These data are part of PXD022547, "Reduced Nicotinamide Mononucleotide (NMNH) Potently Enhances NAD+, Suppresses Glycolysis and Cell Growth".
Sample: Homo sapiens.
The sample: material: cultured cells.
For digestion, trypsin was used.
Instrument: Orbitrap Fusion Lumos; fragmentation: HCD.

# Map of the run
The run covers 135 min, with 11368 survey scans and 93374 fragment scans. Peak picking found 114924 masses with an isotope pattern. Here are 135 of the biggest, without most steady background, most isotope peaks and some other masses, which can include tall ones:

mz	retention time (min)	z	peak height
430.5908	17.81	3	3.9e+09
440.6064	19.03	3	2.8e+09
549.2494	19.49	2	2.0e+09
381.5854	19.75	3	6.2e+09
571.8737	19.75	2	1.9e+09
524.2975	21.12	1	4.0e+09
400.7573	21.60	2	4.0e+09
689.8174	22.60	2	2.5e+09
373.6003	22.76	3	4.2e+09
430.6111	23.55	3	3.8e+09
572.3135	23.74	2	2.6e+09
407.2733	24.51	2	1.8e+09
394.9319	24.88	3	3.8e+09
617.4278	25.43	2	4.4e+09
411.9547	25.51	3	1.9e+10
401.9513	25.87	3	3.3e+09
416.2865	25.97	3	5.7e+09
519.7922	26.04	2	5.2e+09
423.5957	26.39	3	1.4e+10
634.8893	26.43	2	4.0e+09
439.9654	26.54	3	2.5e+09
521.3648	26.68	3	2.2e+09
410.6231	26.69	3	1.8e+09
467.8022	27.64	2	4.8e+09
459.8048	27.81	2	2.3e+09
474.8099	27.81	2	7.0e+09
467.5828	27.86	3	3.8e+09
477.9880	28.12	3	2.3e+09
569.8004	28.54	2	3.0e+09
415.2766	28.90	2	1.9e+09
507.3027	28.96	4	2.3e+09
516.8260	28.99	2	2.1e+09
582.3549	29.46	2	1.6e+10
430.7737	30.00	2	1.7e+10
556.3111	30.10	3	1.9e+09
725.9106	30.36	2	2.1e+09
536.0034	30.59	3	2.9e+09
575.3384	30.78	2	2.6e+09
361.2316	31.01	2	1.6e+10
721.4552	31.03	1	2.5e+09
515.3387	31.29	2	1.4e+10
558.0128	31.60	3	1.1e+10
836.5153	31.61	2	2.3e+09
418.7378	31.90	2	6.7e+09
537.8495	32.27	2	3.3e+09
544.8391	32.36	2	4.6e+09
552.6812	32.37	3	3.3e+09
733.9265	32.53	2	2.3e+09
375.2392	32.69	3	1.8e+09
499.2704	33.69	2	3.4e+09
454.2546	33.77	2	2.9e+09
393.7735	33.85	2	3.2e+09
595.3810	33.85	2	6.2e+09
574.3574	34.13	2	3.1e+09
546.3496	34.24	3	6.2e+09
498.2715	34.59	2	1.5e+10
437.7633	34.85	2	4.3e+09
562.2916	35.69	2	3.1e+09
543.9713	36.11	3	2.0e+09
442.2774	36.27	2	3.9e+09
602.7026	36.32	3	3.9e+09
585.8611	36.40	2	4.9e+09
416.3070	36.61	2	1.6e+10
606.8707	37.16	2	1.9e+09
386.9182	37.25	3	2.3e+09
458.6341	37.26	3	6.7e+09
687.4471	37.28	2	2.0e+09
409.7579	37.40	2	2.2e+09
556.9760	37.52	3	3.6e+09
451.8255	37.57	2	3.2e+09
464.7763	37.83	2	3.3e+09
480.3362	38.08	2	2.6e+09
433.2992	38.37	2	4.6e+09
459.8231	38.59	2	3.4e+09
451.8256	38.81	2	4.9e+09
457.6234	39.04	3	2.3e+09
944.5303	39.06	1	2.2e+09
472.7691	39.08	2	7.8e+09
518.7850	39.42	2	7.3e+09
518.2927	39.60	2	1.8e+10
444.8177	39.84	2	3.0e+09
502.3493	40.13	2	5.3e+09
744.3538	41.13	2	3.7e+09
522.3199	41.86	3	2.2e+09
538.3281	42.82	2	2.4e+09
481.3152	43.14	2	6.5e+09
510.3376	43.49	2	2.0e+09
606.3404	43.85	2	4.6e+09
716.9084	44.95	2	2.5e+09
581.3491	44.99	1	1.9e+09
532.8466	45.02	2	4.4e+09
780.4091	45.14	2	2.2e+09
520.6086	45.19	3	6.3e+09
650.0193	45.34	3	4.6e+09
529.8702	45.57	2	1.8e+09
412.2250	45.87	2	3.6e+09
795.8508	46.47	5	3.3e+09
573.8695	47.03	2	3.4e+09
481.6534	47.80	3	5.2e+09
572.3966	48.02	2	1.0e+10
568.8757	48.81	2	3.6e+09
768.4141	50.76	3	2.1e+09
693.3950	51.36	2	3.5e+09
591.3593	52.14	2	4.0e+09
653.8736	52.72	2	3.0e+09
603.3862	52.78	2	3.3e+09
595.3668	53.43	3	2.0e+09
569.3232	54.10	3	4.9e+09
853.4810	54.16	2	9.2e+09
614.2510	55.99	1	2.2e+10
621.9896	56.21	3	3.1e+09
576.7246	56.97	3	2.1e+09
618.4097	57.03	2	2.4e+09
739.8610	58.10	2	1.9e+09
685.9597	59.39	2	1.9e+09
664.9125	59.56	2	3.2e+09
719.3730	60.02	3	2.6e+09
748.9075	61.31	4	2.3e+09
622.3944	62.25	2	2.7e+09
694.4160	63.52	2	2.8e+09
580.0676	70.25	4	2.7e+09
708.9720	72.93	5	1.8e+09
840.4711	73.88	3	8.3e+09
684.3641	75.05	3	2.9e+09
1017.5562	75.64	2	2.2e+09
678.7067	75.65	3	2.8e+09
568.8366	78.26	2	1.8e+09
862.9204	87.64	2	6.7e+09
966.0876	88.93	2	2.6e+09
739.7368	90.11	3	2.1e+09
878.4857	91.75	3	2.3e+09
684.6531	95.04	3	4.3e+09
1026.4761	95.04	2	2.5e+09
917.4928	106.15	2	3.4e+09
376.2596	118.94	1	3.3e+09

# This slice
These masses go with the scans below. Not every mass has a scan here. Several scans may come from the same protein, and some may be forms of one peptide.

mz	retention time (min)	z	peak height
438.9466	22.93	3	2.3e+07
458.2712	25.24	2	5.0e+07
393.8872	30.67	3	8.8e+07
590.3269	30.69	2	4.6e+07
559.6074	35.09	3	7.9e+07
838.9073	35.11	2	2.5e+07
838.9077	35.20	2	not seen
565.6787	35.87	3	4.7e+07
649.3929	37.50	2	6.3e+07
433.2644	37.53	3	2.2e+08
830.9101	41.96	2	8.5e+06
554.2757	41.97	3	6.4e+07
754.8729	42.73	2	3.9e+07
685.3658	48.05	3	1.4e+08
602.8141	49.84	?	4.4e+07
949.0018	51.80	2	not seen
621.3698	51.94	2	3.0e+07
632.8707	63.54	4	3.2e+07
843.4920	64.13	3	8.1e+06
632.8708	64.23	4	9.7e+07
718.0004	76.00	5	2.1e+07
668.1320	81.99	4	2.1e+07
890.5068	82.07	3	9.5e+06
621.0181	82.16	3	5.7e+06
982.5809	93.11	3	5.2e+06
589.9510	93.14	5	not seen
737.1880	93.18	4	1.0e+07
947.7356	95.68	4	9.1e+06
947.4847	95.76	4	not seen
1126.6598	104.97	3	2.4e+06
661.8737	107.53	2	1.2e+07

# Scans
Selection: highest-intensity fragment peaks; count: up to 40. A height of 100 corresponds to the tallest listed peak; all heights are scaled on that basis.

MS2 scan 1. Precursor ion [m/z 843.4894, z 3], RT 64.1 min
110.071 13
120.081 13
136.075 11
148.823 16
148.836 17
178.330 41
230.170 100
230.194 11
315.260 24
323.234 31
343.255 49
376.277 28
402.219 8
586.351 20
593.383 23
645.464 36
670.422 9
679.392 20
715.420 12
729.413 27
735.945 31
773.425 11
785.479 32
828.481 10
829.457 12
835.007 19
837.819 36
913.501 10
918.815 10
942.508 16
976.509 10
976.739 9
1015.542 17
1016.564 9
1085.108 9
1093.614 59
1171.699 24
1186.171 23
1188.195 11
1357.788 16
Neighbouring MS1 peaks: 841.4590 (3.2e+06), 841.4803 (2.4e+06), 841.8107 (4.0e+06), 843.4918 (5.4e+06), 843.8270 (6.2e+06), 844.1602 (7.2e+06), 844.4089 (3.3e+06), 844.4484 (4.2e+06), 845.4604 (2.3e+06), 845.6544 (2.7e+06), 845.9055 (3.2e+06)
Peak annotations:
m/z 230.17: tag ion
m/z 315.26: a1
m/z 323.23: y3++
m/z 343.26: b1
m/z 376.28: y1
m/z 586.35: b6++
m/z 645.46: y3
m/z 679.39: b7++
m/z 729.41: y14+++
m/z 837.82: p-NH3+++
m/z 942.51: b12++
m/z 1085.11: y14-NH3++
m/z 1093.61: y14++
m/z 1171.70: b6
m/z 1357.79: b7
Ranked matches:
* [TMT6plex]-LPMNK[TMT6plex]EWPSNLDLRK[TMT6plex] 0.90
From: Carbamoyl-phosphate synthase [ammonia], mitochondrial (CPS1, P31327)

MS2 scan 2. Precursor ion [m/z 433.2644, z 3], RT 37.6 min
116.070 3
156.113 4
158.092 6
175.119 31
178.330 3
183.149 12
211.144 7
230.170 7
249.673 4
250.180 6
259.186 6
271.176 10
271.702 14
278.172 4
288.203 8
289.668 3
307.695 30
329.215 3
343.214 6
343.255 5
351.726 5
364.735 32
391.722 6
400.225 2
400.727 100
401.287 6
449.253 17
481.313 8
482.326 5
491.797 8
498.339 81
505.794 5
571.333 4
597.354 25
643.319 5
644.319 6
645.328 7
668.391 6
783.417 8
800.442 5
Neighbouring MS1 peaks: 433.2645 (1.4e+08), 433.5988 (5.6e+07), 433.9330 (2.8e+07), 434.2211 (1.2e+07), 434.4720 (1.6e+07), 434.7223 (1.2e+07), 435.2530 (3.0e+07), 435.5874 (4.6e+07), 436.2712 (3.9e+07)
Peak annotations:
m/z 158.09: y1-NH3
m/z 175.12: y1
m/z 183.15: internal-PI-CO
m/z 211.14: internal-PI
m/z 230.17: tag ion
m/z 249.67: y4++
m/z 250.18: b2++
m/z 271.18: y2-NH3
m/z 288.20: y2
m/z 307.70: b3++
m/z 343.21: b4++
m/z 343.26: b1
m/z 391.72: b5-H2O++
m/z 400.73: b5++
m/z 401.29: y3
m/z 449.25: b6++
m/z 481.31: y4-NH3
m/z 482.33: b2-NH3
m/z 498.34: y4
m/z 505.79: b7++
m/z 597.35: b3-NH3
m/z 668.39: b4-NH3
m/z 783.42: b5-NH3
m/z 800.44: b5
Ranked matches:
* [TMT6plex]-LRDADPILR 0.99
From: Carbamoyl-phosphate synthase [ammonia], mitochondrial (CPS1, P31327)

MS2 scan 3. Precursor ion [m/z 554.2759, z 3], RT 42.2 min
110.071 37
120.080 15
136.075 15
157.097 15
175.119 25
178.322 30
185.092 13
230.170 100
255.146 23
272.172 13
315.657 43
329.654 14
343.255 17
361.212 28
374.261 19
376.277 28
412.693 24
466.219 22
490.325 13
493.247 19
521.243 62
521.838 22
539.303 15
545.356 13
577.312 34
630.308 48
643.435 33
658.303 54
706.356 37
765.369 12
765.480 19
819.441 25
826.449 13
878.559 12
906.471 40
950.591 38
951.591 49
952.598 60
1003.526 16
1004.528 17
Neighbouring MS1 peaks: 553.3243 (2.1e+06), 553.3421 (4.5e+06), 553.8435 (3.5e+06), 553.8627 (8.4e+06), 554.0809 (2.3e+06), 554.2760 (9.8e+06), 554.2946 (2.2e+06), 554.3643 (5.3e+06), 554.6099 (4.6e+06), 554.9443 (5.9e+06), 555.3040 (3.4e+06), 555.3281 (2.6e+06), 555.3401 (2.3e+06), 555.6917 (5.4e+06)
Peak annotations:
m/z 110.07: immonium H
m/z 120.08: immonium F
m/z 157.10: internal-PS-CO
m/z 175.12: y1
m/z 185.09: internal-PS
m/z 230.17: tag ion
m/z 255.15: y2-NH3
m/z 272.17: y2
m/z 329.65: b3++
m/z 361.21: b1
m/z 412.69: b5-H2O++
m/z 493.25: a2
m/z 521.24: b2
m/z 577.31: y5
m/z 630.31: a3
m/z 658.30: b3
m/z 706.36: y6
m/z 819.44: y7
m/z 906.47: y8
m/z 1003.53: y9
m/z 1004.53: y9 M+1
Ranked matches:
* [TMT6plex]-MC[Carbamidomethyl]HPSIEGFTPR 0.99
From: Carbamoyl-phosphate synthase [ammonia], mitochondrial (CPS1, P31327)

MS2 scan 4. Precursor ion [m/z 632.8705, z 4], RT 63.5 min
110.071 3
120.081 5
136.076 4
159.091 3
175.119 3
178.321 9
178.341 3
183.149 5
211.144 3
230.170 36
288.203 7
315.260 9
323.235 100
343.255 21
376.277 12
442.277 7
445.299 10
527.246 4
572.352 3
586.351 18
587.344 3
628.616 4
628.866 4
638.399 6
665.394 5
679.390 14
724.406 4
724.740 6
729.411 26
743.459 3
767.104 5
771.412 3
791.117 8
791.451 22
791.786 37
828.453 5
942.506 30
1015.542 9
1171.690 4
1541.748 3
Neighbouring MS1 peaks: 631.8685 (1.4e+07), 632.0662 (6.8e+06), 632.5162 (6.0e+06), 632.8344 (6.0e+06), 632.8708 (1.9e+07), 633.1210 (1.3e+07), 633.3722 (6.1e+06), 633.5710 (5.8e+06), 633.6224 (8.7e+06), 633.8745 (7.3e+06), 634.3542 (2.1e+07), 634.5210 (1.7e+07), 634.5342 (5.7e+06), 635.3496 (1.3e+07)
Same neutral mass as scan 1, in a different charge state. Shared peaks include scan 1's b1, b6, b6++, b7++, b12++, y1, y3++ and y14+++.
Peak annotations:
m/z 159.09: immonium W
m/z 230.17: tag ion
m/z 315.26: a1
m/z 323.24: y3++
m/z 343.26: b1
m/z 376.28: y1
m/z 527.25: internal-PSNLD
m/z 586.35: b6++
m/z 628.62: p-NH3++++
m/z 628.87: p-NH3++++ M+1
m/z 679.39: b7++
m/z 729.41: y14+++
m/z 743.46: y4-NH3
m/z 828.45: b10++
m/z 942.51: b12++
m/z 1171.69: b6
Ranked matches:
* [TMT6plex]-LPMNK[TMT6plex]EWPSNLDLRK[TMT6plex] 0.90
From: Carbamoyl-phosphate synthase [ammonia], mitochondrial (CPS1, P31327)

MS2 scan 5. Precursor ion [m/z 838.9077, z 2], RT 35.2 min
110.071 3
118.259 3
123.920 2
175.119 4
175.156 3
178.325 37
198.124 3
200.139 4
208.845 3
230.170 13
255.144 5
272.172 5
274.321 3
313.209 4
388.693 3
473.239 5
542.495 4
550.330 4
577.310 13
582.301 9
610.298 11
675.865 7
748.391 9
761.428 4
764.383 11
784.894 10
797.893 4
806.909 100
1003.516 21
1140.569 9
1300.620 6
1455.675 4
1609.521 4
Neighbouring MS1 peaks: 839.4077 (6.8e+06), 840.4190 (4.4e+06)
Compared with scan 3, this peptide measures about 15.99 Da heavier. Recurring here: scan 3's y1, y2, y5 and y9.
Peak annotations:
m/z 110.07: immonium H
m/z 175.12: y1
m/z 230.17: tag ion
m/z 255.14: y2-NH3
m/z 272.17: y2
m/z 473.24: b2-CH4SO
m/z 577.31: y5
m/z 610.30: b3-CH4SO
m/z 806.91: p-CH4SO++
m/z 1003.52: y9
m/z 1140.57: y10
m/z 1300.62: y11
Ranked matches:
* [TMT6plex]-M[Oxidation]C[Carbamidomethyl]HPSIEGFTPR 0.99
From: Carbamoyl-phosphate synthase [ammonia], mitochondrial (CPS1, P31327)

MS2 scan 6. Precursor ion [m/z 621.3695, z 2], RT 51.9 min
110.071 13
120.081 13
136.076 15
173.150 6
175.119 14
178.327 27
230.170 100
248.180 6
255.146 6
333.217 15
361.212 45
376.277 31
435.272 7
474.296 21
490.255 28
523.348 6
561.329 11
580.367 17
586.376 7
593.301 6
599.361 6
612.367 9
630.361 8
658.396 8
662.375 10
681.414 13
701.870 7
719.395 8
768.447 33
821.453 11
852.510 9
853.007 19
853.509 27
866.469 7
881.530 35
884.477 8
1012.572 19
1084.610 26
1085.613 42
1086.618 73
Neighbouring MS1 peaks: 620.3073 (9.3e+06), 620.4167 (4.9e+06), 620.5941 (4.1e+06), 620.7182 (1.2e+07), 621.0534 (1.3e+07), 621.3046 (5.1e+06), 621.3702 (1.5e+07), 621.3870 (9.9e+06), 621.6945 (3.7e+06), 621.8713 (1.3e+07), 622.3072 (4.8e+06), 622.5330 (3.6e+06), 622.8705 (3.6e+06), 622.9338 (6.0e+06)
Peak annotations:
m/z 120.08: immonium F
m/z 230.17: tag ion
m/z 333.22: a1
m/z 361.21: b1
m/z 376.28: y1
m/z 474.30: b2
m/z 523.35: y2
m/z 561.33: b3
m/z 580.37: y3
m/z 612.37: p-H2O++
m/z 662.38: b4
m/z 681.41: y4
m/z 719.40: b5
m/z 768.45: y5
m/z 866.47: b6
m/z 881.53: y6
Ranked matches:
* [TMT6plex]-MLSTGFK[TMT6plex] 0.99
From: Carbamoyl-phosphate synthase [ammonia], mitochondrial (CPS1, P31327) (or a close relative)

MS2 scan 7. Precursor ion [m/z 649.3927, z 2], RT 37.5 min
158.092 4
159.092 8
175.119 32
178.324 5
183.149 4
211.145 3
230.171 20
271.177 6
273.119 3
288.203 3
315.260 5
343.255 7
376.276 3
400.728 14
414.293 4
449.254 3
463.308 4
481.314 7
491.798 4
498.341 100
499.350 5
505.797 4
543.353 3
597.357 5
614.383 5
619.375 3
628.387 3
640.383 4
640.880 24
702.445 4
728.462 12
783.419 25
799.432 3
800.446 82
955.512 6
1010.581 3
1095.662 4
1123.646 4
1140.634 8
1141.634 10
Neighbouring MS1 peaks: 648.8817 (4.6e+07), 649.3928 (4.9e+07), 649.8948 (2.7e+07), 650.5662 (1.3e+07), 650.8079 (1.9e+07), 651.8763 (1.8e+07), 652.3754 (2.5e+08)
The same neutral mass as scan 2, in a different charge state and at about the same time. Shared peaks include scan 2's b1, b5, b5++, b6++, b7++, y1, y2 and y4.
Peak annotations:
m/z 158.09: y1-NH3
m/z 175.12: y1
m/z 183.15: internal-PI-CO
m/z 211.15: internal-PI
m/z 230.17: tag ion
m/z 271.18: y2-NH3
m/z 288.20: y2
m/z 315.26: a1
m/z 343.26: b1
m/z 400.73: b5++
m/z 449.25: b6++
m/z 481.31: y4-NH3
m/z 498.34: y4
m/z 505.80: b7++
m/z 597.36: b3-NH3
m/z 614.38: b3
m/z 640.38: p-H2O++
m/z 640.88: p-NH3++
m/z 783.42: b5-NH3
m/z 799.43: y7
m/z 800.45: b5
m/z 1010.58: b7
Ranked matches:
* [TMT6plex]-LRDADPILR 0.99
From: Carbamoyl-phosphate synthase [ammonia], mitochondrial (CPS1, P31327)

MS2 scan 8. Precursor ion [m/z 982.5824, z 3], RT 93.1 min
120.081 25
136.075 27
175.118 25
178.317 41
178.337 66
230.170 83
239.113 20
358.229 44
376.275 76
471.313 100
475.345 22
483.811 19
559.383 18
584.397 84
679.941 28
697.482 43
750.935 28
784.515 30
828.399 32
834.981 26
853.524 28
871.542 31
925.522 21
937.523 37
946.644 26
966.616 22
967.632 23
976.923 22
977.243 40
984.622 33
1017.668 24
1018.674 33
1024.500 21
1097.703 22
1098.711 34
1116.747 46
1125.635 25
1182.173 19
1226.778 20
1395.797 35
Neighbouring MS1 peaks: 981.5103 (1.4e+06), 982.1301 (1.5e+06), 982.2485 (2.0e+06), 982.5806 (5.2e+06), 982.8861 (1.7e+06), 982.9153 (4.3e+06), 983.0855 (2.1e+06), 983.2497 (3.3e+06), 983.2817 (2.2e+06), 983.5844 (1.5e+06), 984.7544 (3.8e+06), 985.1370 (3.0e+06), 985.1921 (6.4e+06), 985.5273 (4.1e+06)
Peak annotations:
m/z 230.17: tag ion
m/z 358.23: b2
m/z 376.28: y1
m/z 471.31: b3
m/z 475.35: y2
m/z 584.40: b4
m/z 679.94: y8++
m/z 697.48: b5
m/z 784.52: b6
m/z 853.52: b7-H2O
m/z 871.54: b7
m/z 946.64: y4
m/z 966.62: b8-H2O
m/z 984.62: b8
m/z 1017.67: y5
m/z 1097.70: b9
m/z 1116.75: y6
Ranked matches:
* [TMT6plex]-GAIILSSLLQSC[Carbamidomethyl]DLEVANK[TMT6plex]VK[TMT6plex] 0.99
From: Pumilio homolog 3 (PUM3, Q15397)

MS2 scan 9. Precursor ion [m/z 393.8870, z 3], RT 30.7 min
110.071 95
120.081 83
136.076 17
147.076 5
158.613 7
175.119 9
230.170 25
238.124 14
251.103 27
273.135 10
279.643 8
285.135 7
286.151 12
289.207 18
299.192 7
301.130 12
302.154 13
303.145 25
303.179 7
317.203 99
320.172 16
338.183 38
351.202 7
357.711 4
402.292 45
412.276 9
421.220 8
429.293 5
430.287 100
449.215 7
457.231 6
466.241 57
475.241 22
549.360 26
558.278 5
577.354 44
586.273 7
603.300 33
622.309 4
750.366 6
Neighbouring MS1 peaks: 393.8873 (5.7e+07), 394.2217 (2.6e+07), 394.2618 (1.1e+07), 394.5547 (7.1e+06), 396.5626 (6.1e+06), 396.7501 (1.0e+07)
Peak annotations:
m/z 110.07: immonium H
m/z 120.08: immonium F
m/z 136.08: immonium Y
m/z 147.08: y1
m/z 230.17: tag ion
m/z 273.14: internal-HY-CO
m/z 285.14: internal-FH
m/z 286.15: y2-NH3
m/z 289.21: a1
m/z 301.13: internal-HY
m/z 302.15: y4++
m/z 303.18: y2
m/z 317.20: b1
m/z 320.17: internal-YR
m/z 357.71: b4++
m/z 402.29: a2
m/z 412.28: b2-H2O
m/z 430.29: b2
m/z 449.22: y3-NH3
m/z 457.23: internal-HYR
m/z 466.24: y3
m/z 549.36: a3
m/z 577.35: b3
m/z 586.27: y4-NH3
m/z 603.30: y4
m/z 750.37: y5
Ranked matches:
* [TMT6plex]-SLFHYRQ 0.99
From: Carbamoyl-phosphate synthase [ammonia], mitochondrial (CPS1, P31327)

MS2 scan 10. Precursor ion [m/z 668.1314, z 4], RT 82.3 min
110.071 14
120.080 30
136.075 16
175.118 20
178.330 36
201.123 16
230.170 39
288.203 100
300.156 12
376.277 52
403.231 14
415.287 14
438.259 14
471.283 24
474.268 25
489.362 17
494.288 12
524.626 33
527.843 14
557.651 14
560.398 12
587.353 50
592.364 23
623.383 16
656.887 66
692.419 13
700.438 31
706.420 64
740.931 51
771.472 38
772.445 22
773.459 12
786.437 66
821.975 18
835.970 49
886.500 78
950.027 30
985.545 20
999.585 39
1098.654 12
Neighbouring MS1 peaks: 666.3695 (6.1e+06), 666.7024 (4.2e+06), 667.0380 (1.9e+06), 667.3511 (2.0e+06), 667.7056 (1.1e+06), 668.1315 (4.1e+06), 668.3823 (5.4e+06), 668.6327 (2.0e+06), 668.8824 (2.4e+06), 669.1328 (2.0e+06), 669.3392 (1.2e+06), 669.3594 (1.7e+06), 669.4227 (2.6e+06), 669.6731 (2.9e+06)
Peak annotations:
m/z 175.12: y1
m/z 230.17: tag ion
m/z 288.20: y2
m/z 300.16: internal-IDA
m/z 403.23: y3
m/z 415.29: b2
m/z 438.26: b8+++
m/z 471.28: b9+++
m/z 474.27: y4
m/z 524.63: b10+++
m/z 527.84: b6++
m/z 557.65: b11+++
m/z 587.35: y5
m/z 592.36: b7++
m/z 656.89: b8++
m/z 700.44: y6
m/z 706.42: b9++
m/z 771.47: y7
m/z 786.44: b10++
m/z 835.97: b11++
m/z 886.50: y8
m/z 950.03: b13++
m/z 985.55: b14++
m/z 999.59: y9
m/z 1098.65: y10
Ranked matches:
* K[TMT6plex]GPGK[TMT6plex]QEEVC[Carbamidomethyl]VIDALLADIR 0.85
* [TMT6plex]-KGPGK[TMT6plex]QEEVC[Carbamidomethyl]VIDALLADIR 0.15
The doubt is over which residue is modified.
From: Inverted formin-2 (INF2, Q27J81)

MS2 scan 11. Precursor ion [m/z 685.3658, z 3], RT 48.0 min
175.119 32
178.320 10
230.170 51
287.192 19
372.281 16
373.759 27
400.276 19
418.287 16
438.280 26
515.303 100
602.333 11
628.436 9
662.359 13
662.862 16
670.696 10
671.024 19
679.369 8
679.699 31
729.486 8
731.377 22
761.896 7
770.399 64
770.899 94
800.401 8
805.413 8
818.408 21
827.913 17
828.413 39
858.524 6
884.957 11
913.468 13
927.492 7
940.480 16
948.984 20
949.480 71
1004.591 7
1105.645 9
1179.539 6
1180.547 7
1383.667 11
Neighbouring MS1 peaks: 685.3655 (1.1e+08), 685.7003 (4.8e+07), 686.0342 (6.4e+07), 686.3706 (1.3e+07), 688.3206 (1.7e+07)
Peak annotations:
m/z 175.12: y1
m/z 230.17: tag ion
m/z 287.19: b1
m/z 372.28: a2
m/z 373.76: y4++
m/z 400.28: b2
m/z 438.28: y5++
m/z 515.30: b3
m/z 602.33: b4
m/z 628.44: y3-NH3
m/z 662.36: y9++
m/z 662.86: y9++ M+1
m/z 679.37: p-H2O+++
m/z 679.70: p-NH3+++
m/z 729.49: y4-NH3
m/z 731.38: b5
m/z 770.40: y11++
m/z 770.90: y11++ M+1
m/z 800.40: b6-H2O
m/z 818.41: b6
m/z 827.91: y12++
m/z 858.52: y5-NH3
m/z 940.48: b13++
m/z 1004.59: y6
m/z 1105.65: y7
m/z 1179.54: b9
m/z 1180.55: b9 M+1
Ranked matches:
* [TMT6plex]-GLN[Deamidated]SESMTEETLK[TMT6plex]R 0.99
From: Carbamoyl-phosphate synthase [ammonia], mitochondrial (CPS1, P31327)

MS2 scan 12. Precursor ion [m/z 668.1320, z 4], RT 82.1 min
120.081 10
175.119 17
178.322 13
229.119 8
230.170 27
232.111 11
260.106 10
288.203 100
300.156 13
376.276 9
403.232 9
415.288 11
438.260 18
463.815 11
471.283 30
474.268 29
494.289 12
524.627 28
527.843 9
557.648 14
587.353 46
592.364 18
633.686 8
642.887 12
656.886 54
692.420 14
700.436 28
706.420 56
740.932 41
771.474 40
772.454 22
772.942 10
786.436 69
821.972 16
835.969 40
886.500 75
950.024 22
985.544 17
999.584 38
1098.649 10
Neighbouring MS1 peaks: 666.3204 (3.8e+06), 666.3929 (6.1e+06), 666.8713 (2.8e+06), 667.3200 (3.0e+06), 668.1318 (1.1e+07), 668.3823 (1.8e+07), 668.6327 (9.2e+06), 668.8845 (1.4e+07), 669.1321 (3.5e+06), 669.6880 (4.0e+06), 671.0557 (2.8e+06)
The same precursor as scan 10 and at about the same time. Recurring here: scan 10's y3, y4, y5, y6, y7, y8, y9 and y10.
Peak annotations:
m/z 175.12: y1
m/z 229.12: internal-EV
m/z 230.17: tag ion
m/z 232.11: internal-VC[Carbamidomethyl]-CO
m/z 260.11: internal-VC[Carbamidomethyl]
m/z 288.20: y2
m/z 300.16: internal-IDA
m/z 403.23: y3
m/z 415.29: b2
m/z 438.26: b8+++
m/z 463.82: b5++
m/z 471.28: b9+++
m/z 474.27: y4
m/z 524.63: b10+++
m/z 527.84: b6++
m/z 557.65: b11+++
m/z 587.35: y5
m/z 592.36: b7++
m/z 633.69: b13+++
m/z 656.89: b8++
m/z 700.44: y6
m/z 706.42: b9++
m/z 771.47: y7
m/z 786.44: b10++
m/z 835.97: b11++
m/z 886.50: y8
m/z 950.02: b13++
m/z 985.54: b14++
m/z 999.58: y9
m/z 1098.65: y10
Ranked matches:
* K[TMT6plex]GPGK[TMT6plex]QEEVC[Carbamidomethyl]VIDALLADIR 0.55
* [TMT6plex]-KGPGK[TMT6plex]QEEVC[Carbamidomethyl]VIDALLADIR 0.45
The doubt is over which residue is modified.
From: Inverted formin-2 (INF2, Q27J81)

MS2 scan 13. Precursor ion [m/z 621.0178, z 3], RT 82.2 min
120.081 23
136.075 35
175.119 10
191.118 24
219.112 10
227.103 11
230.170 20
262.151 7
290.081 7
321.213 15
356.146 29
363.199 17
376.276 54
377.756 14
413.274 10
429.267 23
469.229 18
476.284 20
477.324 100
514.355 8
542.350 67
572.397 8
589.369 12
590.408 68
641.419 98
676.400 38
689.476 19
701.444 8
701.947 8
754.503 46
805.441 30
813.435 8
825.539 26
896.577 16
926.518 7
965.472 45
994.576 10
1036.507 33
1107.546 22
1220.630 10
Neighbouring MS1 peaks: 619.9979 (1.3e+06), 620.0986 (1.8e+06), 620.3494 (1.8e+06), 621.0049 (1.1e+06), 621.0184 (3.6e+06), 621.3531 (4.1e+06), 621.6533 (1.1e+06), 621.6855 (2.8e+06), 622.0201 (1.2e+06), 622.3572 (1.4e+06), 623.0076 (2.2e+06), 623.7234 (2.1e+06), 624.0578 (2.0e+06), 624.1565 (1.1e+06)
Peak annotations:
m/z 175.12: y1
m/z 230.17: tag ion
m/z 262.15: y2
m/z 290.08: internal-C[Carbamidomethyl]E
m/z 363.20: y3
m/z 429.27: b2
m/z 476.28: y4
m/z 514.36: a3
m/z 542.35: b3
m/z 589.37: y5
m/z 641.42: b4
m/z 676.40: y6
m/z 754.50: b5
m/z 805.44: y7
m/z 825.54: b6
m/z 896.58: b7
m/z 965.47: y8
m/z 1036.51: y9
m/z 1107.55: y10
m/z 1220.63: y11
Ranked matches:
* [TMT6plex]-AQLVLAAC[Carbamidomethyl]ESLLTSR 0.99
From: Inverted formin-2 (INF2, Q27J81)

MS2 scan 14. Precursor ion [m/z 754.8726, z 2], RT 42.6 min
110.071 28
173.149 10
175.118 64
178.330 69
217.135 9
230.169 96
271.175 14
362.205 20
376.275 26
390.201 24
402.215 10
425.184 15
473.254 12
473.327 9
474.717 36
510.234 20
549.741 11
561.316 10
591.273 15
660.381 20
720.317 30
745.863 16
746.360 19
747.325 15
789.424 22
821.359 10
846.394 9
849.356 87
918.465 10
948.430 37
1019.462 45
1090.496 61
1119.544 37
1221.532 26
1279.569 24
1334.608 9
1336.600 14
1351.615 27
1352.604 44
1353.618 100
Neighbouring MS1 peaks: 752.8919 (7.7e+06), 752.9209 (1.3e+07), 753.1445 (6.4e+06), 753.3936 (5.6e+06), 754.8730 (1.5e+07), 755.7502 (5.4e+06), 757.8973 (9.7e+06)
Peak annotations:
m/z 175.12: y1
m/z 230.17: tag ion
m/z 271.18: y2-NH3
m/z 362.21: a1
m/z 390.20: b1
m/z 402.22: y3-NH3
m/z 473.25: y4-NH3
m/z 561.32: y5
m/z 591.27: b3
m/z 660.38: y6
m/z 720.32: b4
m/z 745.86: p-H2O++
m/z 746.36: p-NH3++
m/z 789.42: y7
m/z 821.36: a5
m/z 849.36: b5
m/z 918.47: y8
m/z 948.43: b6
m/z 1019.46: b7
m/z 1090.50: b8
m/z 1119.54: y10
m/z 1221.53: b9
m/z 1334.61: b10
Ranked matches:
* [TMT6plex]-C[Carbamidomethyl]SNEEVAAMIR 0.99
From: Inverted formin-2 (INF2, Q27J81)

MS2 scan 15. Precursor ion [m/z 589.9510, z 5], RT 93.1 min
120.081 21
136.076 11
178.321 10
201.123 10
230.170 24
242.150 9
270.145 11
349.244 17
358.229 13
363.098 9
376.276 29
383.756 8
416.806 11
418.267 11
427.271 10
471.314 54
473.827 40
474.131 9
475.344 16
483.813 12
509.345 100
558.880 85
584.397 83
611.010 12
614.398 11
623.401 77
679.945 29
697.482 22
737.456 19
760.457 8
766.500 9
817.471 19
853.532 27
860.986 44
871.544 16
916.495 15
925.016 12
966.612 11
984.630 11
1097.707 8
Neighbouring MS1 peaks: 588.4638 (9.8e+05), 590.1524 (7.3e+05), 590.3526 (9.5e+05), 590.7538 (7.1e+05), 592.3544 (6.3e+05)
The same neutral mass as scan 8, in a different charge state and at about the same time. Shared peaks include that scan's b4, b5, b7, b8, b9, y1, y2 and y8++.
Peak annotations:
m/z 201.12: internal-LS
m/z 230.17: tag ion
m/z 242.15: internal-LQ
m/z 358.23: b2
m/z 363.10: internal-SC[Carbamidomethyl]D
m/z 376.28: y1
m/z 416.81: y3++
m/z 471.31: b3
m/z 473.83: y4++
m/z 475.34: y2
m/z 509.35: y5++
m/z 558.88: y6++
m/z 584.40: b4
m/z 614.40: y7-H2O++
m/z 623.40: y7++
m/z 679.95: y8++
m/z 697.48: b5
m/z 737.46: y9++
m/z 766.50: b6-H2O
m/z 817.47: y10++
m/z 853.53: b7-H2O
m/z 860.99: y11++
m/z 871.54: b7
m/z 916.50: y12-NH3++
m/z 925.02: y12++
m/z 966.61: b8-H2O
m/z 984.63: b8
m/z 1097.71: b9
Ranked matches:
* [TMT6plex]-GAIILSSLLQSC[Carbamidomethyl]DLEVANK[TMT6plex]VK[TMT6plex] 0.99
From: Pumilio homolog 3 (PUM3, Q15397)

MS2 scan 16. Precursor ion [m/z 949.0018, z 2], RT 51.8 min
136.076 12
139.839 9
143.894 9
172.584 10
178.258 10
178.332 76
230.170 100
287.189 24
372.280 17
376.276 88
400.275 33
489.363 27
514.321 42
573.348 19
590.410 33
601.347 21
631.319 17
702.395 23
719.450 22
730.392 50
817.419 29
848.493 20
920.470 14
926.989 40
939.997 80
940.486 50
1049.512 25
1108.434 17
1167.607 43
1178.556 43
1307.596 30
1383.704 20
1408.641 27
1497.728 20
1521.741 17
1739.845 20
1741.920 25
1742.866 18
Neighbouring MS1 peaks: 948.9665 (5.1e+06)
Peak annotations:
m/z 230.17: tag ion
m/z 287.19: b1
m/z 372.28: a2
m/z 376.28: y1
m/z 400.28: b2
m/z 489.36: y2
m/z 514.32: b3
m/z 590.41: y3
m/z 601.35: b4
m/z 702.40: a5
m/z 719.45: y4
m/z 730.39: b5
m/z 817.42: b6
m/z 848.49: y5
m/z 940.00: p-H2O++
m/z 940.49: p-NH3++
m/z 1049.51: b8
m/z 1167.61: y8
m/z 1178.56: b9
m/z 1307.60: b10
m/z 1383.70: y10
m/z 1408.64: b11
m/z 1497.73: y11
m/z 1521.74: b12
Ranked matches:
* [TMT6plex]-GLNSESMTEETLK[TMT6plex] 0.99
From: Carbamoyl-phosphate synthase [ammonia], mitochondrial (CPS1, P31327)

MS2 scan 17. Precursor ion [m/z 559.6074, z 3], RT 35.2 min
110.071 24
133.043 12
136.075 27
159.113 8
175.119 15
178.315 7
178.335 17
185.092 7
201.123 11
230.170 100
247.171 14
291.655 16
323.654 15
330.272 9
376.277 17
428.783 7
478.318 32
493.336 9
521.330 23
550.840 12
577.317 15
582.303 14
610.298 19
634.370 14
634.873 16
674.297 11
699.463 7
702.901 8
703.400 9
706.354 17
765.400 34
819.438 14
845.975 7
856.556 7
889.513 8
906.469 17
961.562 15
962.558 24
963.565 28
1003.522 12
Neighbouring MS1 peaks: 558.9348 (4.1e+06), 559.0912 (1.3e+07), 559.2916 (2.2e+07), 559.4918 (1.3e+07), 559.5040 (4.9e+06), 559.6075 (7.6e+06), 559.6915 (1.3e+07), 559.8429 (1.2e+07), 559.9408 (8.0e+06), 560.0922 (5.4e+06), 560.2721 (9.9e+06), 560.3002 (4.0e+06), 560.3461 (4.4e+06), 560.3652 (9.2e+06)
Compared with scan 3, the neutral mass is about 15.99 Da heavier. Recurring here: that scan's y1, y6, y7, y8 and y9. Moved by the same mass: that scan's b3 to 674.30.
Peak annotations:
m/z 110.07: immonium H
m/z 133.04: immonium C(cam)
m/z 175.12: y1
m/z 230.17: tag ion
m/z 610.30: b3-CH4SO
m/z 674.30: b3
m/z 706.35: y6
m/z 819.44: y7
m/z 906.47: y8
m/z 1003.52: y9
Ranked matches:
* [TMT6plex]-M[Oxidation]C[Carbamidomethyl]HPSIEGFTPR 0.99
From: Carbamoyl-phosphate synthase [ammonia], mitochondrial (CPS1, P31327)

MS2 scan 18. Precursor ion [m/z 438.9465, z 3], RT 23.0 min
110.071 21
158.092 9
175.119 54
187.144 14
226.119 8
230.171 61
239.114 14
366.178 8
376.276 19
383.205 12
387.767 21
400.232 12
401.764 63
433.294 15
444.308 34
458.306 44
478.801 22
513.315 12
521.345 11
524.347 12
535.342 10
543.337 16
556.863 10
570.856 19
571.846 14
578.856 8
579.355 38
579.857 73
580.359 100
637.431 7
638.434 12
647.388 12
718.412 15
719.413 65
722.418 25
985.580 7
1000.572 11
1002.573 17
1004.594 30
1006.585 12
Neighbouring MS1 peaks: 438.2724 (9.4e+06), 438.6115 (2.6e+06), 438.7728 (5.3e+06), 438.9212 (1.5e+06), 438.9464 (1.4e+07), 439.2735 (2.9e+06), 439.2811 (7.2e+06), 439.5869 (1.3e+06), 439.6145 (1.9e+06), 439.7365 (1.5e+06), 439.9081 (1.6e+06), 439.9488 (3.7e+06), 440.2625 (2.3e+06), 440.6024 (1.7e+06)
Peak annotations:
m/z 158.09: y1-NH3
m/z 175.12: y1
m/z 230.17: tag ion
m/z 383.21: y3-NH3
m/z 400.23: y3
m/z 401.76: b3++
m/z 458.31: b4++
m/z 513.32: y4
m/z 570.86: b6++
Ranked matches:
* [TMT6plex]-SQK[TMT6plex]LPQR 0.80
From: tRNA-splicing endonuclease subunit Sen54 (TSEN54, Q7Z6J9), if the peptide is right

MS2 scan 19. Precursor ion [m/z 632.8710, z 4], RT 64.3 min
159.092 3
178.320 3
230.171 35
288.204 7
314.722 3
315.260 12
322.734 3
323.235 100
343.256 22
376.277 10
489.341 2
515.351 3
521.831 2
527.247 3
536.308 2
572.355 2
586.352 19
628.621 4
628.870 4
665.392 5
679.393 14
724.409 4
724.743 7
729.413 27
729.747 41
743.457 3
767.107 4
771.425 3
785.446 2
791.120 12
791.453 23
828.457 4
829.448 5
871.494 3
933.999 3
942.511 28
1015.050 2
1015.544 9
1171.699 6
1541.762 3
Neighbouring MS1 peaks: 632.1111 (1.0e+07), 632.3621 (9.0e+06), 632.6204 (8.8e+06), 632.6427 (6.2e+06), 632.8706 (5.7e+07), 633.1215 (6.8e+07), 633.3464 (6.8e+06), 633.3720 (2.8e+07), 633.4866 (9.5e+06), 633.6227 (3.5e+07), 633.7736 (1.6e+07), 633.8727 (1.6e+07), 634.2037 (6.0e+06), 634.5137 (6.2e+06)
The same precursor as scan 4. The peaks in common include that scan's b6, b6++, b7++, b10++, b12++, y1, y3++ and y14+++.
Peak annotations:
m/z 159.09: immonium W
m/z 230.17: tag ion
m/z 314.72: y3-NH3++
m/z 315.26: a1
m/z 323.24: y3++
m/z 343.26: b1
m/z 376.28: y1
m/z 515.35: y2-NH3
m/z 521.83: b5++
m/z 527.25: internal-PSNLD
m/z 586.35: b6++
m/z 628.62: p-NH3++++
m/z 628.87: p-NH3++++ M+1
m/z 679.39: b7++
m/z 729.41: y14+++
m/z 729.75: y14+++ M+1
m/z 743.46: y4-NH3
m/z 828.46: b10++
m/z 829.45: internal-PMNK[TMT6plex]E
m/z 934.00: b12-NH3++
m/z 942.51: b12++
m/z 1171.70: b6
Ranked matches:
* [TMT6plex]-LPMNK[TMT6plex]EWPSNLDLRK[TMT6plex] 0.99
From: Carbamoyl-phosphate synthase [ammonia], mitochondrial (CPS1, P31327)

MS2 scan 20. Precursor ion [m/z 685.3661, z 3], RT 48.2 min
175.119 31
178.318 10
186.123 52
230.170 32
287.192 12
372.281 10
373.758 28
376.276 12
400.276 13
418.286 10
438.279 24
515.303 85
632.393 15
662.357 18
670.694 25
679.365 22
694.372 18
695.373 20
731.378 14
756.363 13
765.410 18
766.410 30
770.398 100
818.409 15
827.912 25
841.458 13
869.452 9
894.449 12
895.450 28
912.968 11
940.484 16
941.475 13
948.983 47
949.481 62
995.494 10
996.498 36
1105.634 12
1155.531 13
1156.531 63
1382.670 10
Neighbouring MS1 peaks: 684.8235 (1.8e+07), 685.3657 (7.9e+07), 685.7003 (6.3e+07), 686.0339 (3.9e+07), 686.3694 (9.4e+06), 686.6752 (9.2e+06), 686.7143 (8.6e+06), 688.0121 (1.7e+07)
The same precursor as scan 11 and at about the same time. Recurring here: scan 11's b13++, y1, y4++, y5++, y7, y9++, y11++ and y12++.
Peak annotations:
m/z 175.12: y1
m/z 230.17: tag ion
m/z 287.19: b1
m/z 372.28: a2
m/z 373.76: y4++
m/z 400.28: b2
m/z 438.28: y5++
m/z 515.30: b3
m/z 662.36: y9++
m/z 679.37: p-H2O+++
m/z 731.38: b5
m/z 770.40: y11++
m/z 818.41: b6
m/z 827.91: y12++
m/z 940.48: b13++
m/z 1105.63: y7
Ranked matches:
* [TMT6plex]-GLN[Deamidated]SESMTEETLK[TMT6plex]R 0.99
From: Carbamoyl-phosphate synthase [ammonia], mitochondrial (CPS1, P31327)

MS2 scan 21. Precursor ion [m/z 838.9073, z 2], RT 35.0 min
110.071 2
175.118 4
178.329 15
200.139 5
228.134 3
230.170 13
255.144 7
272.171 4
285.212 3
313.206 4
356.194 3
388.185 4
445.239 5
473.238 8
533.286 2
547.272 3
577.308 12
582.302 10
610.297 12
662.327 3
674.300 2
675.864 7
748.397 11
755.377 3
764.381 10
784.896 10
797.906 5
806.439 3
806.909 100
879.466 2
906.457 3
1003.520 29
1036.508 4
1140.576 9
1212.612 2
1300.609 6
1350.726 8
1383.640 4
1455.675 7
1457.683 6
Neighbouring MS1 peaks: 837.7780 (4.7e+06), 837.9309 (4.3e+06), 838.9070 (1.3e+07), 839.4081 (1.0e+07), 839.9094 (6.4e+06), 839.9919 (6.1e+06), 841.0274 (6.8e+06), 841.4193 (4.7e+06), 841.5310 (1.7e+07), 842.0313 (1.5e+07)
Same neutral mass as scan 17, in a different charge state and at about the same time. Shared peaks include that scan's b3, y1 and y9.
Peak annotations:
m/z 110.07: immonium H
m/z 175.12: y1
m/z 230.17: tag ion
m/z 255.14: y2-NH3
m/z 272.17: y2
m/z 356.19: y3-NH3
m/z 473.24: b2-CH4SO
m/z 577.31: y5
m/z 610.30: b3-CH4SO
m/z 674.30: b3
m/z 806.91: p-CH4SO++
m/z 1003.52: y9
m/z 1036.51: b7-CH4SO
m/z 1140.58: y10
m/z 1300.61: y11
Ranked matches:
* [TMT6plex]-M[Oxidation]C[Carbamidomethyl]HPSIEGFTPR 0.99
From: Carbamoyl-phosphate synthase [ammonia], mitochondrial (CPS1, P31327)

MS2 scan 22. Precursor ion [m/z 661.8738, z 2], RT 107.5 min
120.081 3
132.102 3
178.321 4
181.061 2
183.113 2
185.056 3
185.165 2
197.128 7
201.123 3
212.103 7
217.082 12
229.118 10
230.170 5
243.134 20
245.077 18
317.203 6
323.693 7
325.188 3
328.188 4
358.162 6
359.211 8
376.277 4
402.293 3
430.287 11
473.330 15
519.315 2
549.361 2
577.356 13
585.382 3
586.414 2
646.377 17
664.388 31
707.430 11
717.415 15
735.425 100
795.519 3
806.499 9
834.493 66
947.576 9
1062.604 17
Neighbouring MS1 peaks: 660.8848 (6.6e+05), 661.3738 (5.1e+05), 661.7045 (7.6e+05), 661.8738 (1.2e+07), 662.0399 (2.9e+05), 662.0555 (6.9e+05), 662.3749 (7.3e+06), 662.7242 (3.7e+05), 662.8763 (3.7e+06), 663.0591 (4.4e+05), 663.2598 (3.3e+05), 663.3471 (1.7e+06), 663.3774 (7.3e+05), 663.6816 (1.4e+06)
Peak annotations:
m/z 120.08: immonium F
m/z 132.10: y1
m/z 201.12: internal-LD-CO
m/z 217.08: internal-DE-CO
m/z 229.12: internal-LD
m/z 230.17: tag ion
m/z 243.13: y2-H2O
m/z 245.08: internal-DE
m/z 317.20: b1
m/z 328.19: internal-VLD
m/z 358.16: y3-H2O
m/z 402.29: a2
m/z 430.29: b2
m/z 549.36: a3
m/z 577.36: b3
m/z 646.38: b4-H2O
m/z 664.39: b4
m/z 707.43: a5
m/z 717.42: b5-H2O
m/z 735.43: b5
m/z 806.50: a6
m/z 834.49: b6
m/z 947.58: b7
m/z 1062.60: b8
Ranked matches:
* [TMT6plex]-SIFSAVLDEL 0.99
From: Carbamoyl-phosphate synthase [ammonia], mitochondrial (CPS1, P31327)

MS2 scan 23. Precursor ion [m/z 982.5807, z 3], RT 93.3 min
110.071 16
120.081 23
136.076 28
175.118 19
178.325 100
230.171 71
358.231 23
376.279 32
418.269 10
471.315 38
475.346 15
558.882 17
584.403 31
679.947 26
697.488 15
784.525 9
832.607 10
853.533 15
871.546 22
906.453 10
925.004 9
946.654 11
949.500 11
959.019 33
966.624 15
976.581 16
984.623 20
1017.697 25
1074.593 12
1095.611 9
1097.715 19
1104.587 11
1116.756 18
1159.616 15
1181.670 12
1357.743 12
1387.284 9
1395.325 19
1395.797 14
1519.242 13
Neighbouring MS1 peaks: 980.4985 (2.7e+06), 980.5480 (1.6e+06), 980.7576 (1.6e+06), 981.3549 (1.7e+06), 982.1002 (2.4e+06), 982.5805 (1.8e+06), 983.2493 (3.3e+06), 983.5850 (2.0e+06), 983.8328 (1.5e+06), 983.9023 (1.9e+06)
The same neutral mass as scan 15, at another charge and at about the same time. Recurring here: that scan's b7, b8, b9, y1, y2, y6++, y8++ and y12++.
Peak annotations:
m/z 230.17: tag ion
m/z 358.23: b2
m/z 376.28: y1
m/z 471.32: b3
m/z 475.35: y2
m/z 558.88: y6++
m/z 584.40: b4
m/z 679.95: y8++
m/z 697.49: b5
m/z 784.53: b6
m/z 832.61: y3
m/z 853.53: b7-H2O
m/z 871.55: b7
m/z 925.00: y12++
m/z 946.65: y4
m/z 966.62: b8-H2O
m/z 976.58: p-H2O+++
m/z 984.62: b8
m/z 1017.70: y5
m/z 1097.72: b9
m/z 1116.76: y6
m/z 1181.67: y17++
Ranked matches:
* [TMT6plex]-GAIILSSLLQSC[Carbamidomethyl]DLEVANK[TMT6plex]VK[TMT6plex] 0.99
From: Pumilio homolog 3 (PUM3, Q15397)

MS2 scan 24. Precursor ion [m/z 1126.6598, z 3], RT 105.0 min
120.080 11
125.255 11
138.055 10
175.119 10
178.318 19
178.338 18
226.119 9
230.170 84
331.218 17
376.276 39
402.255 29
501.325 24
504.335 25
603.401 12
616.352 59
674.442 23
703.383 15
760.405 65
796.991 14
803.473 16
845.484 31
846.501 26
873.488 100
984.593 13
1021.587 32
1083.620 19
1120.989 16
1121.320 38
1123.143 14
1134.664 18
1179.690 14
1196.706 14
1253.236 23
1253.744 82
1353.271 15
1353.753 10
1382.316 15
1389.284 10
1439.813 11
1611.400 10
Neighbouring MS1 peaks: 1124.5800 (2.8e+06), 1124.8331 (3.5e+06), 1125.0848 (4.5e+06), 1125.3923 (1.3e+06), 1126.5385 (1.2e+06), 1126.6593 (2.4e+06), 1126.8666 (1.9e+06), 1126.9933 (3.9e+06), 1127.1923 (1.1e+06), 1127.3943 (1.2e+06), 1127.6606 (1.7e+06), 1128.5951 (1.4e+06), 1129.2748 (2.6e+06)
Peak annotations:
m/z 120.08: immonium F
m/z 230.17: tag ion
m/z 331.22: b1
m/z 376.28: y1
m/z 402.26: b2
m/z 501.33: b3
m/z 504.34: y2
m/z 603.40: y3
m/z 616.35: b4
m/z 674.44: y4
m/z 703.38: b5
m/z 760.41: b6
m/z 796.99: y10++
m/z 803.47: y5
m/z 873.49: b7
m/z 1021.59: y7
m/z 1083.62: b9
m/z 1120.99: p-NH3+++
m/z 1121.32: p-NH3+++ M+1
m/z 1134.66: y8
m/z 1196.71: b10
m/z 1253.24: y18++
Ranked matches:
* [TMT6plex]-TAVDSGIPLLTNFQVTK[TMT6plex]LFAEAVQK[TMT6plex] 0.99
From: Carbamoyl-phosphate synthase [ammonia], mitochondrial (CPS1, P31327)

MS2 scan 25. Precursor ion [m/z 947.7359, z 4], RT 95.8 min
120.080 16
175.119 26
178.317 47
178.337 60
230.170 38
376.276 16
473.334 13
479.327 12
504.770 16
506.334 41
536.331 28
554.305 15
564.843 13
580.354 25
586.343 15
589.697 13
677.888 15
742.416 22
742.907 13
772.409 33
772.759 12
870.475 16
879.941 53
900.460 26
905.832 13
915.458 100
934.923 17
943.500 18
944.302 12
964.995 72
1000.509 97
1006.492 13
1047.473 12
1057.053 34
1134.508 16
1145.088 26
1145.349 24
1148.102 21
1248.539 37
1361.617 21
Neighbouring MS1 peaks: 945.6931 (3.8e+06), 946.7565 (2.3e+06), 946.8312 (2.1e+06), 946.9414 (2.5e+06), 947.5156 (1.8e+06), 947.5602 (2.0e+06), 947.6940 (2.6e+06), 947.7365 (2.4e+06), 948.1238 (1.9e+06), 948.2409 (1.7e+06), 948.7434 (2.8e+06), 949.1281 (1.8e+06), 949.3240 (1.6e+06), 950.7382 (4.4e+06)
Peak annotations:
m/z 120.08: immonium F
m/z 175.12: y1
m/z 230.17: tag ion
m/z 536.33: b6++
m/z 564.84: b7++
m/z 586.34: b4
m/z 677.89: b9++
m/z 742.42: b10++
m/z 772.41: y6
m/z 879.94: b12++
m/z 915.46: b13++
m/z 965.00: b14++
m/z 1000.51: b15++
m/z 1047.47: y8
m/z 1057.05: b16++
m/z 1134.51: y9
m/z 1148.10: b18-H2O++
m/z 1248.54: y10
m/z 1361.62: y11
Ranked matches:
* [TMT6plex]-GLADK[TMT6plex]QGPEEC[Carbamidomethyl]DAVALLSLINSC[Carbamidomethyl]DHFVVDR isolated at M+1 0.99
From: Uncharacterized protein CXorf38 (CXorf38, Q8TB03)

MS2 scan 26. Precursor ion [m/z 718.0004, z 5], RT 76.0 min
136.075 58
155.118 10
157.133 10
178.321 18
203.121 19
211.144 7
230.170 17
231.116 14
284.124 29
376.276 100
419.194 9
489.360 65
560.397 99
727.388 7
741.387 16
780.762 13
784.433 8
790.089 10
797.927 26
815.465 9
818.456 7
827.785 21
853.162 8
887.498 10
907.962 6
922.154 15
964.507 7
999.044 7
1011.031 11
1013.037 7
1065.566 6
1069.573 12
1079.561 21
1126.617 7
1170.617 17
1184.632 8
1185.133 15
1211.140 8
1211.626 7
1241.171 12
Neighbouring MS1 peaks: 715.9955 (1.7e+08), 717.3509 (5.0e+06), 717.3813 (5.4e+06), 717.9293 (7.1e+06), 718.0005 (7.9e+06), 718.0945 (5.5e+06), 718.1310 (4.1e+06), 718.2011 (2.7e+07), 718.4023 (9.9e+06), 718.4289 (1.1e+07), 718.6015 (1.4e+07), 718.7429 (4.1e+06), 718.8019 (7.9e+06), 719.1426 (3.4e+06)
Peak annotations:
m/z 136.08: immonium Y
m/z 203.12: a2
m/z 211.14: internal-LP
m/z 230.17: tag ion
m/z 231.12: b2
m/z 284.12: internal-PAD
m/z 376.28: y1
m/z 489.36: y2
m/z 560.40: y3
m/z 741.39: b11++
m/z 790.09: b19+++
m/z 797.93: b12++
m/z 827.79: b20+++
m/z 922.15: b23+++
m/z 1011.03: b16++
m/z 1079.56: b17++
m/z 1184.63: b19++
m/z 1185.13: b19++ M+1
m/z 1241.17: b20++
Ranked matches:
* VMIGENVDEK[TMT6plex]HLPTLDHPIIPADYVAIK[TMT6plex] 0.90
From: Carbamoyl-phosphate synthase [ammonia], mitochondrial (CPS1, P31327)

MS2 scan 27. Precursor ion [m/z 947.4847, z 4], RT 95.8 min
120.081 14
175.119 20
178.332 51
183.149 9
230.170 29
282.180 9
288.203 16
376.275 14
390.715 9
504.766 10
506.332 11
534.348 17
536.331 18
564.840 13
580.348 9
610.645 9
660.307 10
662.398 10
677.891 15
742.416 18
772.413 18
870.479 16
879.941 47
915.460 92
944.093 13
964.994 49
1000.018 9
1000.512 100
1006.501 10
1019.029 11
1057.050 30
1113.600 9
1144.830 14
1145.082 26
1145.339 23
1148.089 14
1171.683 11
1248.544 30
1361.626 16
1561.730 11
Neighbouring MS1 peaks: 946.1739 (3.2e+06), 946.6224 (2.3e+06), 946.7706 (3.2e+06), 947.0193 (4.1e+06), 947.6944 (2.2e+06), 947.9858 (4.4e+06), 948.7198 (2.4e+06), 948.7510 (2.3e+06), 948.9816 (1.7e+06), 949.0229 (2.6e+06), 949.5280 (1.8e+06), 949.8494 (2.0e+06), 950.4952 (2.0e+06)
Peak annotations:
m/z 120.08: immonium F
m/z 175.12: y1
m/z 230.17: tag ion
m/z 536.33: b6++
m/z 564.84: b7++
m/z 677.89: b9++
m/z 742.42: b10++
m/z 772.41: y6
m/z 879.94: b12++
m/z 915.46: b13++
m/z 964.99: b14++
m/z 1000.51: b15++
m/z 1057.05: b16++
m/z 1113.60: b17++
m/z 1248.54: y10
m/z 1361.63: y11
m/z 1561.73: y13
Ranked matches:
* [TMT6plex]-GLADK[TMT6plex]QGPEEC[Carbamidomethyl]DAVALLSLINSC[Carbamidomethyl]DHFVVDR 0.90
From: Uncharacterized protein CXorf38 (CXorf38, Q8TB03)

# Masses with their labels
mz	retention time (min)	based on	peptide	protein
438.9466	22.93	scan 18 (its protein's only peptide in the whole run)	[TMT6plex]-SQK[TMT6plex]LPQR (uncertain)	TSEN54, if the peptide is right (rests on one peptide)
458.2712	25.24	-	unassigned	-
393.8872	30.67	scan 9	[TMT6plex]-SLFHYRQ	CPS1
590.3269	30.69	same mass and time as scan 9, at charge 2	[TMT6plex]-SLFHYRQ	CPS1
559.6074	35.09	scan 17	[TMT6plex]-M[Oxidation]C[Carbamidomethyl]HPSIEGFTPR	CPS1
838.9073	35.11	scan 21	[TMT6plex]-M[Oxidation]C[Carbamidomethyl]HPSIEGFTPR	CPS1
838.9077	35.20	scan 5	[TMT6plex]-M[Oxidation]C[Carbamidomethyl]HPSIEGFTPR	CPS1
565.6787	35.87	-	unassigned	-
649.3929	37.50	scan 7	[TMT6plex]-LRDADPILR	CPS1
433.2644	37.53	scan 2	[TMT6plex]-LRDADPILR	CPS1
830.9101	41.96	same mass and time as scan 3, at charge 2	[TMT6plex]-MC[Carbamidomethyl]HPSIEGFTPR	CPS1
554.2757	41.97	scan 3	[TMT6plex]-MC[Carbamidomethyl]HPSIEGFTPR	CPS1
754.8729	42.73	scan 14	[TMT6plex]-C[Carbamidomethyl]SNEEVAAMIR	INF2
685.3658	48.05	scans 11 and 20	[TMT6plex]-GLN[Deamidated]SESMTEETLK[TMT6plex]R	CPS1
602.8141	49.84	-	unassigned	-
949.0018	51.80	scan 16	[TMT6plex]-GLNSESMTEETLK[TMT6plex]	CPS1
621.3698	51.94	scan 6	[TMT6plex]-MLSTGFK[TMT6plex]	CPS1 (or a close relative)
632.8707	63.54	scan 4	[TMT6plex]-LPMNK[TMT6plex]EWPSNLDLRK[TMT6plex]	CPS1
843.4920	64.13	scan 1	[TMT6plex]-LPMNK[TMT6plex]EWPSNLDLRK[TMT6plex]	CPS1
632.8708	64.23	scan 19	[TMT6plex]-LPMNK[TMT6plex]EWPSNLDLRK[TMT6plex]	CPS1
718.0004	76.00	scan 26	VMIGENVDEK[TMT6plex]HLPTLDHPIIPADYVAIK[TMT6plex]	CPS1
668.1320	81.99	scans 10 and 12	K[TMT6plex]GPGK[TMT6plex]QEEVC[Carbamidomethyl]VIDALLADIR (site uncertain)	INF2
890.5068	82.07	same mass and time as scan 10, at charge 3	K[TMT6plex]GPGK[TMT6plex]QEEVC[Carbamidomethyl]VIDALLADIR (site uncertain)	INF2
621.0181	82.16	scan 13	[TMT6plex]-AQLVLAAC[Carbamidomethyl]ESLLTSR	INF2
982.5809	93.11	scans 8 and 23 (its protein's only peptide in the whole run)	[TMT6plex]-GAIILSSLLQSC[Carbamidomethyl]DLEVANK[TMT6plex]VK[TMT6plex]	PUM3 (rests on one peptide)
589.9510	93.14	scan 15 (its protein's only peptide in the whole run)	[TMT6plex]-GAIILSSLLQSC[Carbamidomethyl]DLEVANK[TMT6plex]VK[TMT6plex]	PUM3 (rests on one peptide)
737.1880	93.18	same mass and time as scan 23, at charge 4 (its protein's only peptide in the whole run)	[TMT6plex]-GAIILSSLLQSC[Carbamidomethyl]DLEVANK[TMT6plex]VK[TMT6plex]	PUM3 (rests on one peptide)
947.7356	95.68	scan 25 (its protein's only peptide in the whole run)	[TMT6plex]-GLADK[TMT6plex]QGPEEC[Carbamidomethyl]DAVALLSLINSC[Carbamidomethyl]DHFVVDR isolated at M+1	CXorf38 (rests on one peptide)
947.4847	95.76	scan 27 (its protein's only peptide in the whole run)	[TMT6plex]-GLADK[TMT6plex]QGPEEC[Carbamidomethyl]DAVALLSLINSC[Carbamidomethyl]DHFVVDR	CXorf38 (rests on one peptide)
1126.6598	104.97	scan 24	[TMT6plex]-TAVDSGIPLLTNFQVTK[TMT6plex]LFAEAVQK[TMT6plex]	CPS1
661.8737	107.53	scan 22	[TMT6plex]-SIFSAVLDEL	CPS1

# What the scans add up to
- Scans 1, 2, 3, 4, 5, 6, 7, 9, 11, 16, 17, 19, 20, 21, 22, 24 and 26: 10 peptides of Carbamoyl-phosphate synthase [ammonia], mitochondrial (CPS1, P31327). These scans cover residues 815-841, 893-906, 1090-1099, 1282-1309, 1318-1326, 1350-1356, 1455-1479 and 1487-1493 of its 1500 residues. 1 of the peptides could also come from a close relative.
- Scans 10, 12, 13 and 14: 3 peptides of Inverted formin-2 (INF2, Q27J81). These scans cover residues 650-660, 738-752 and 962-981 of its 1249 residues.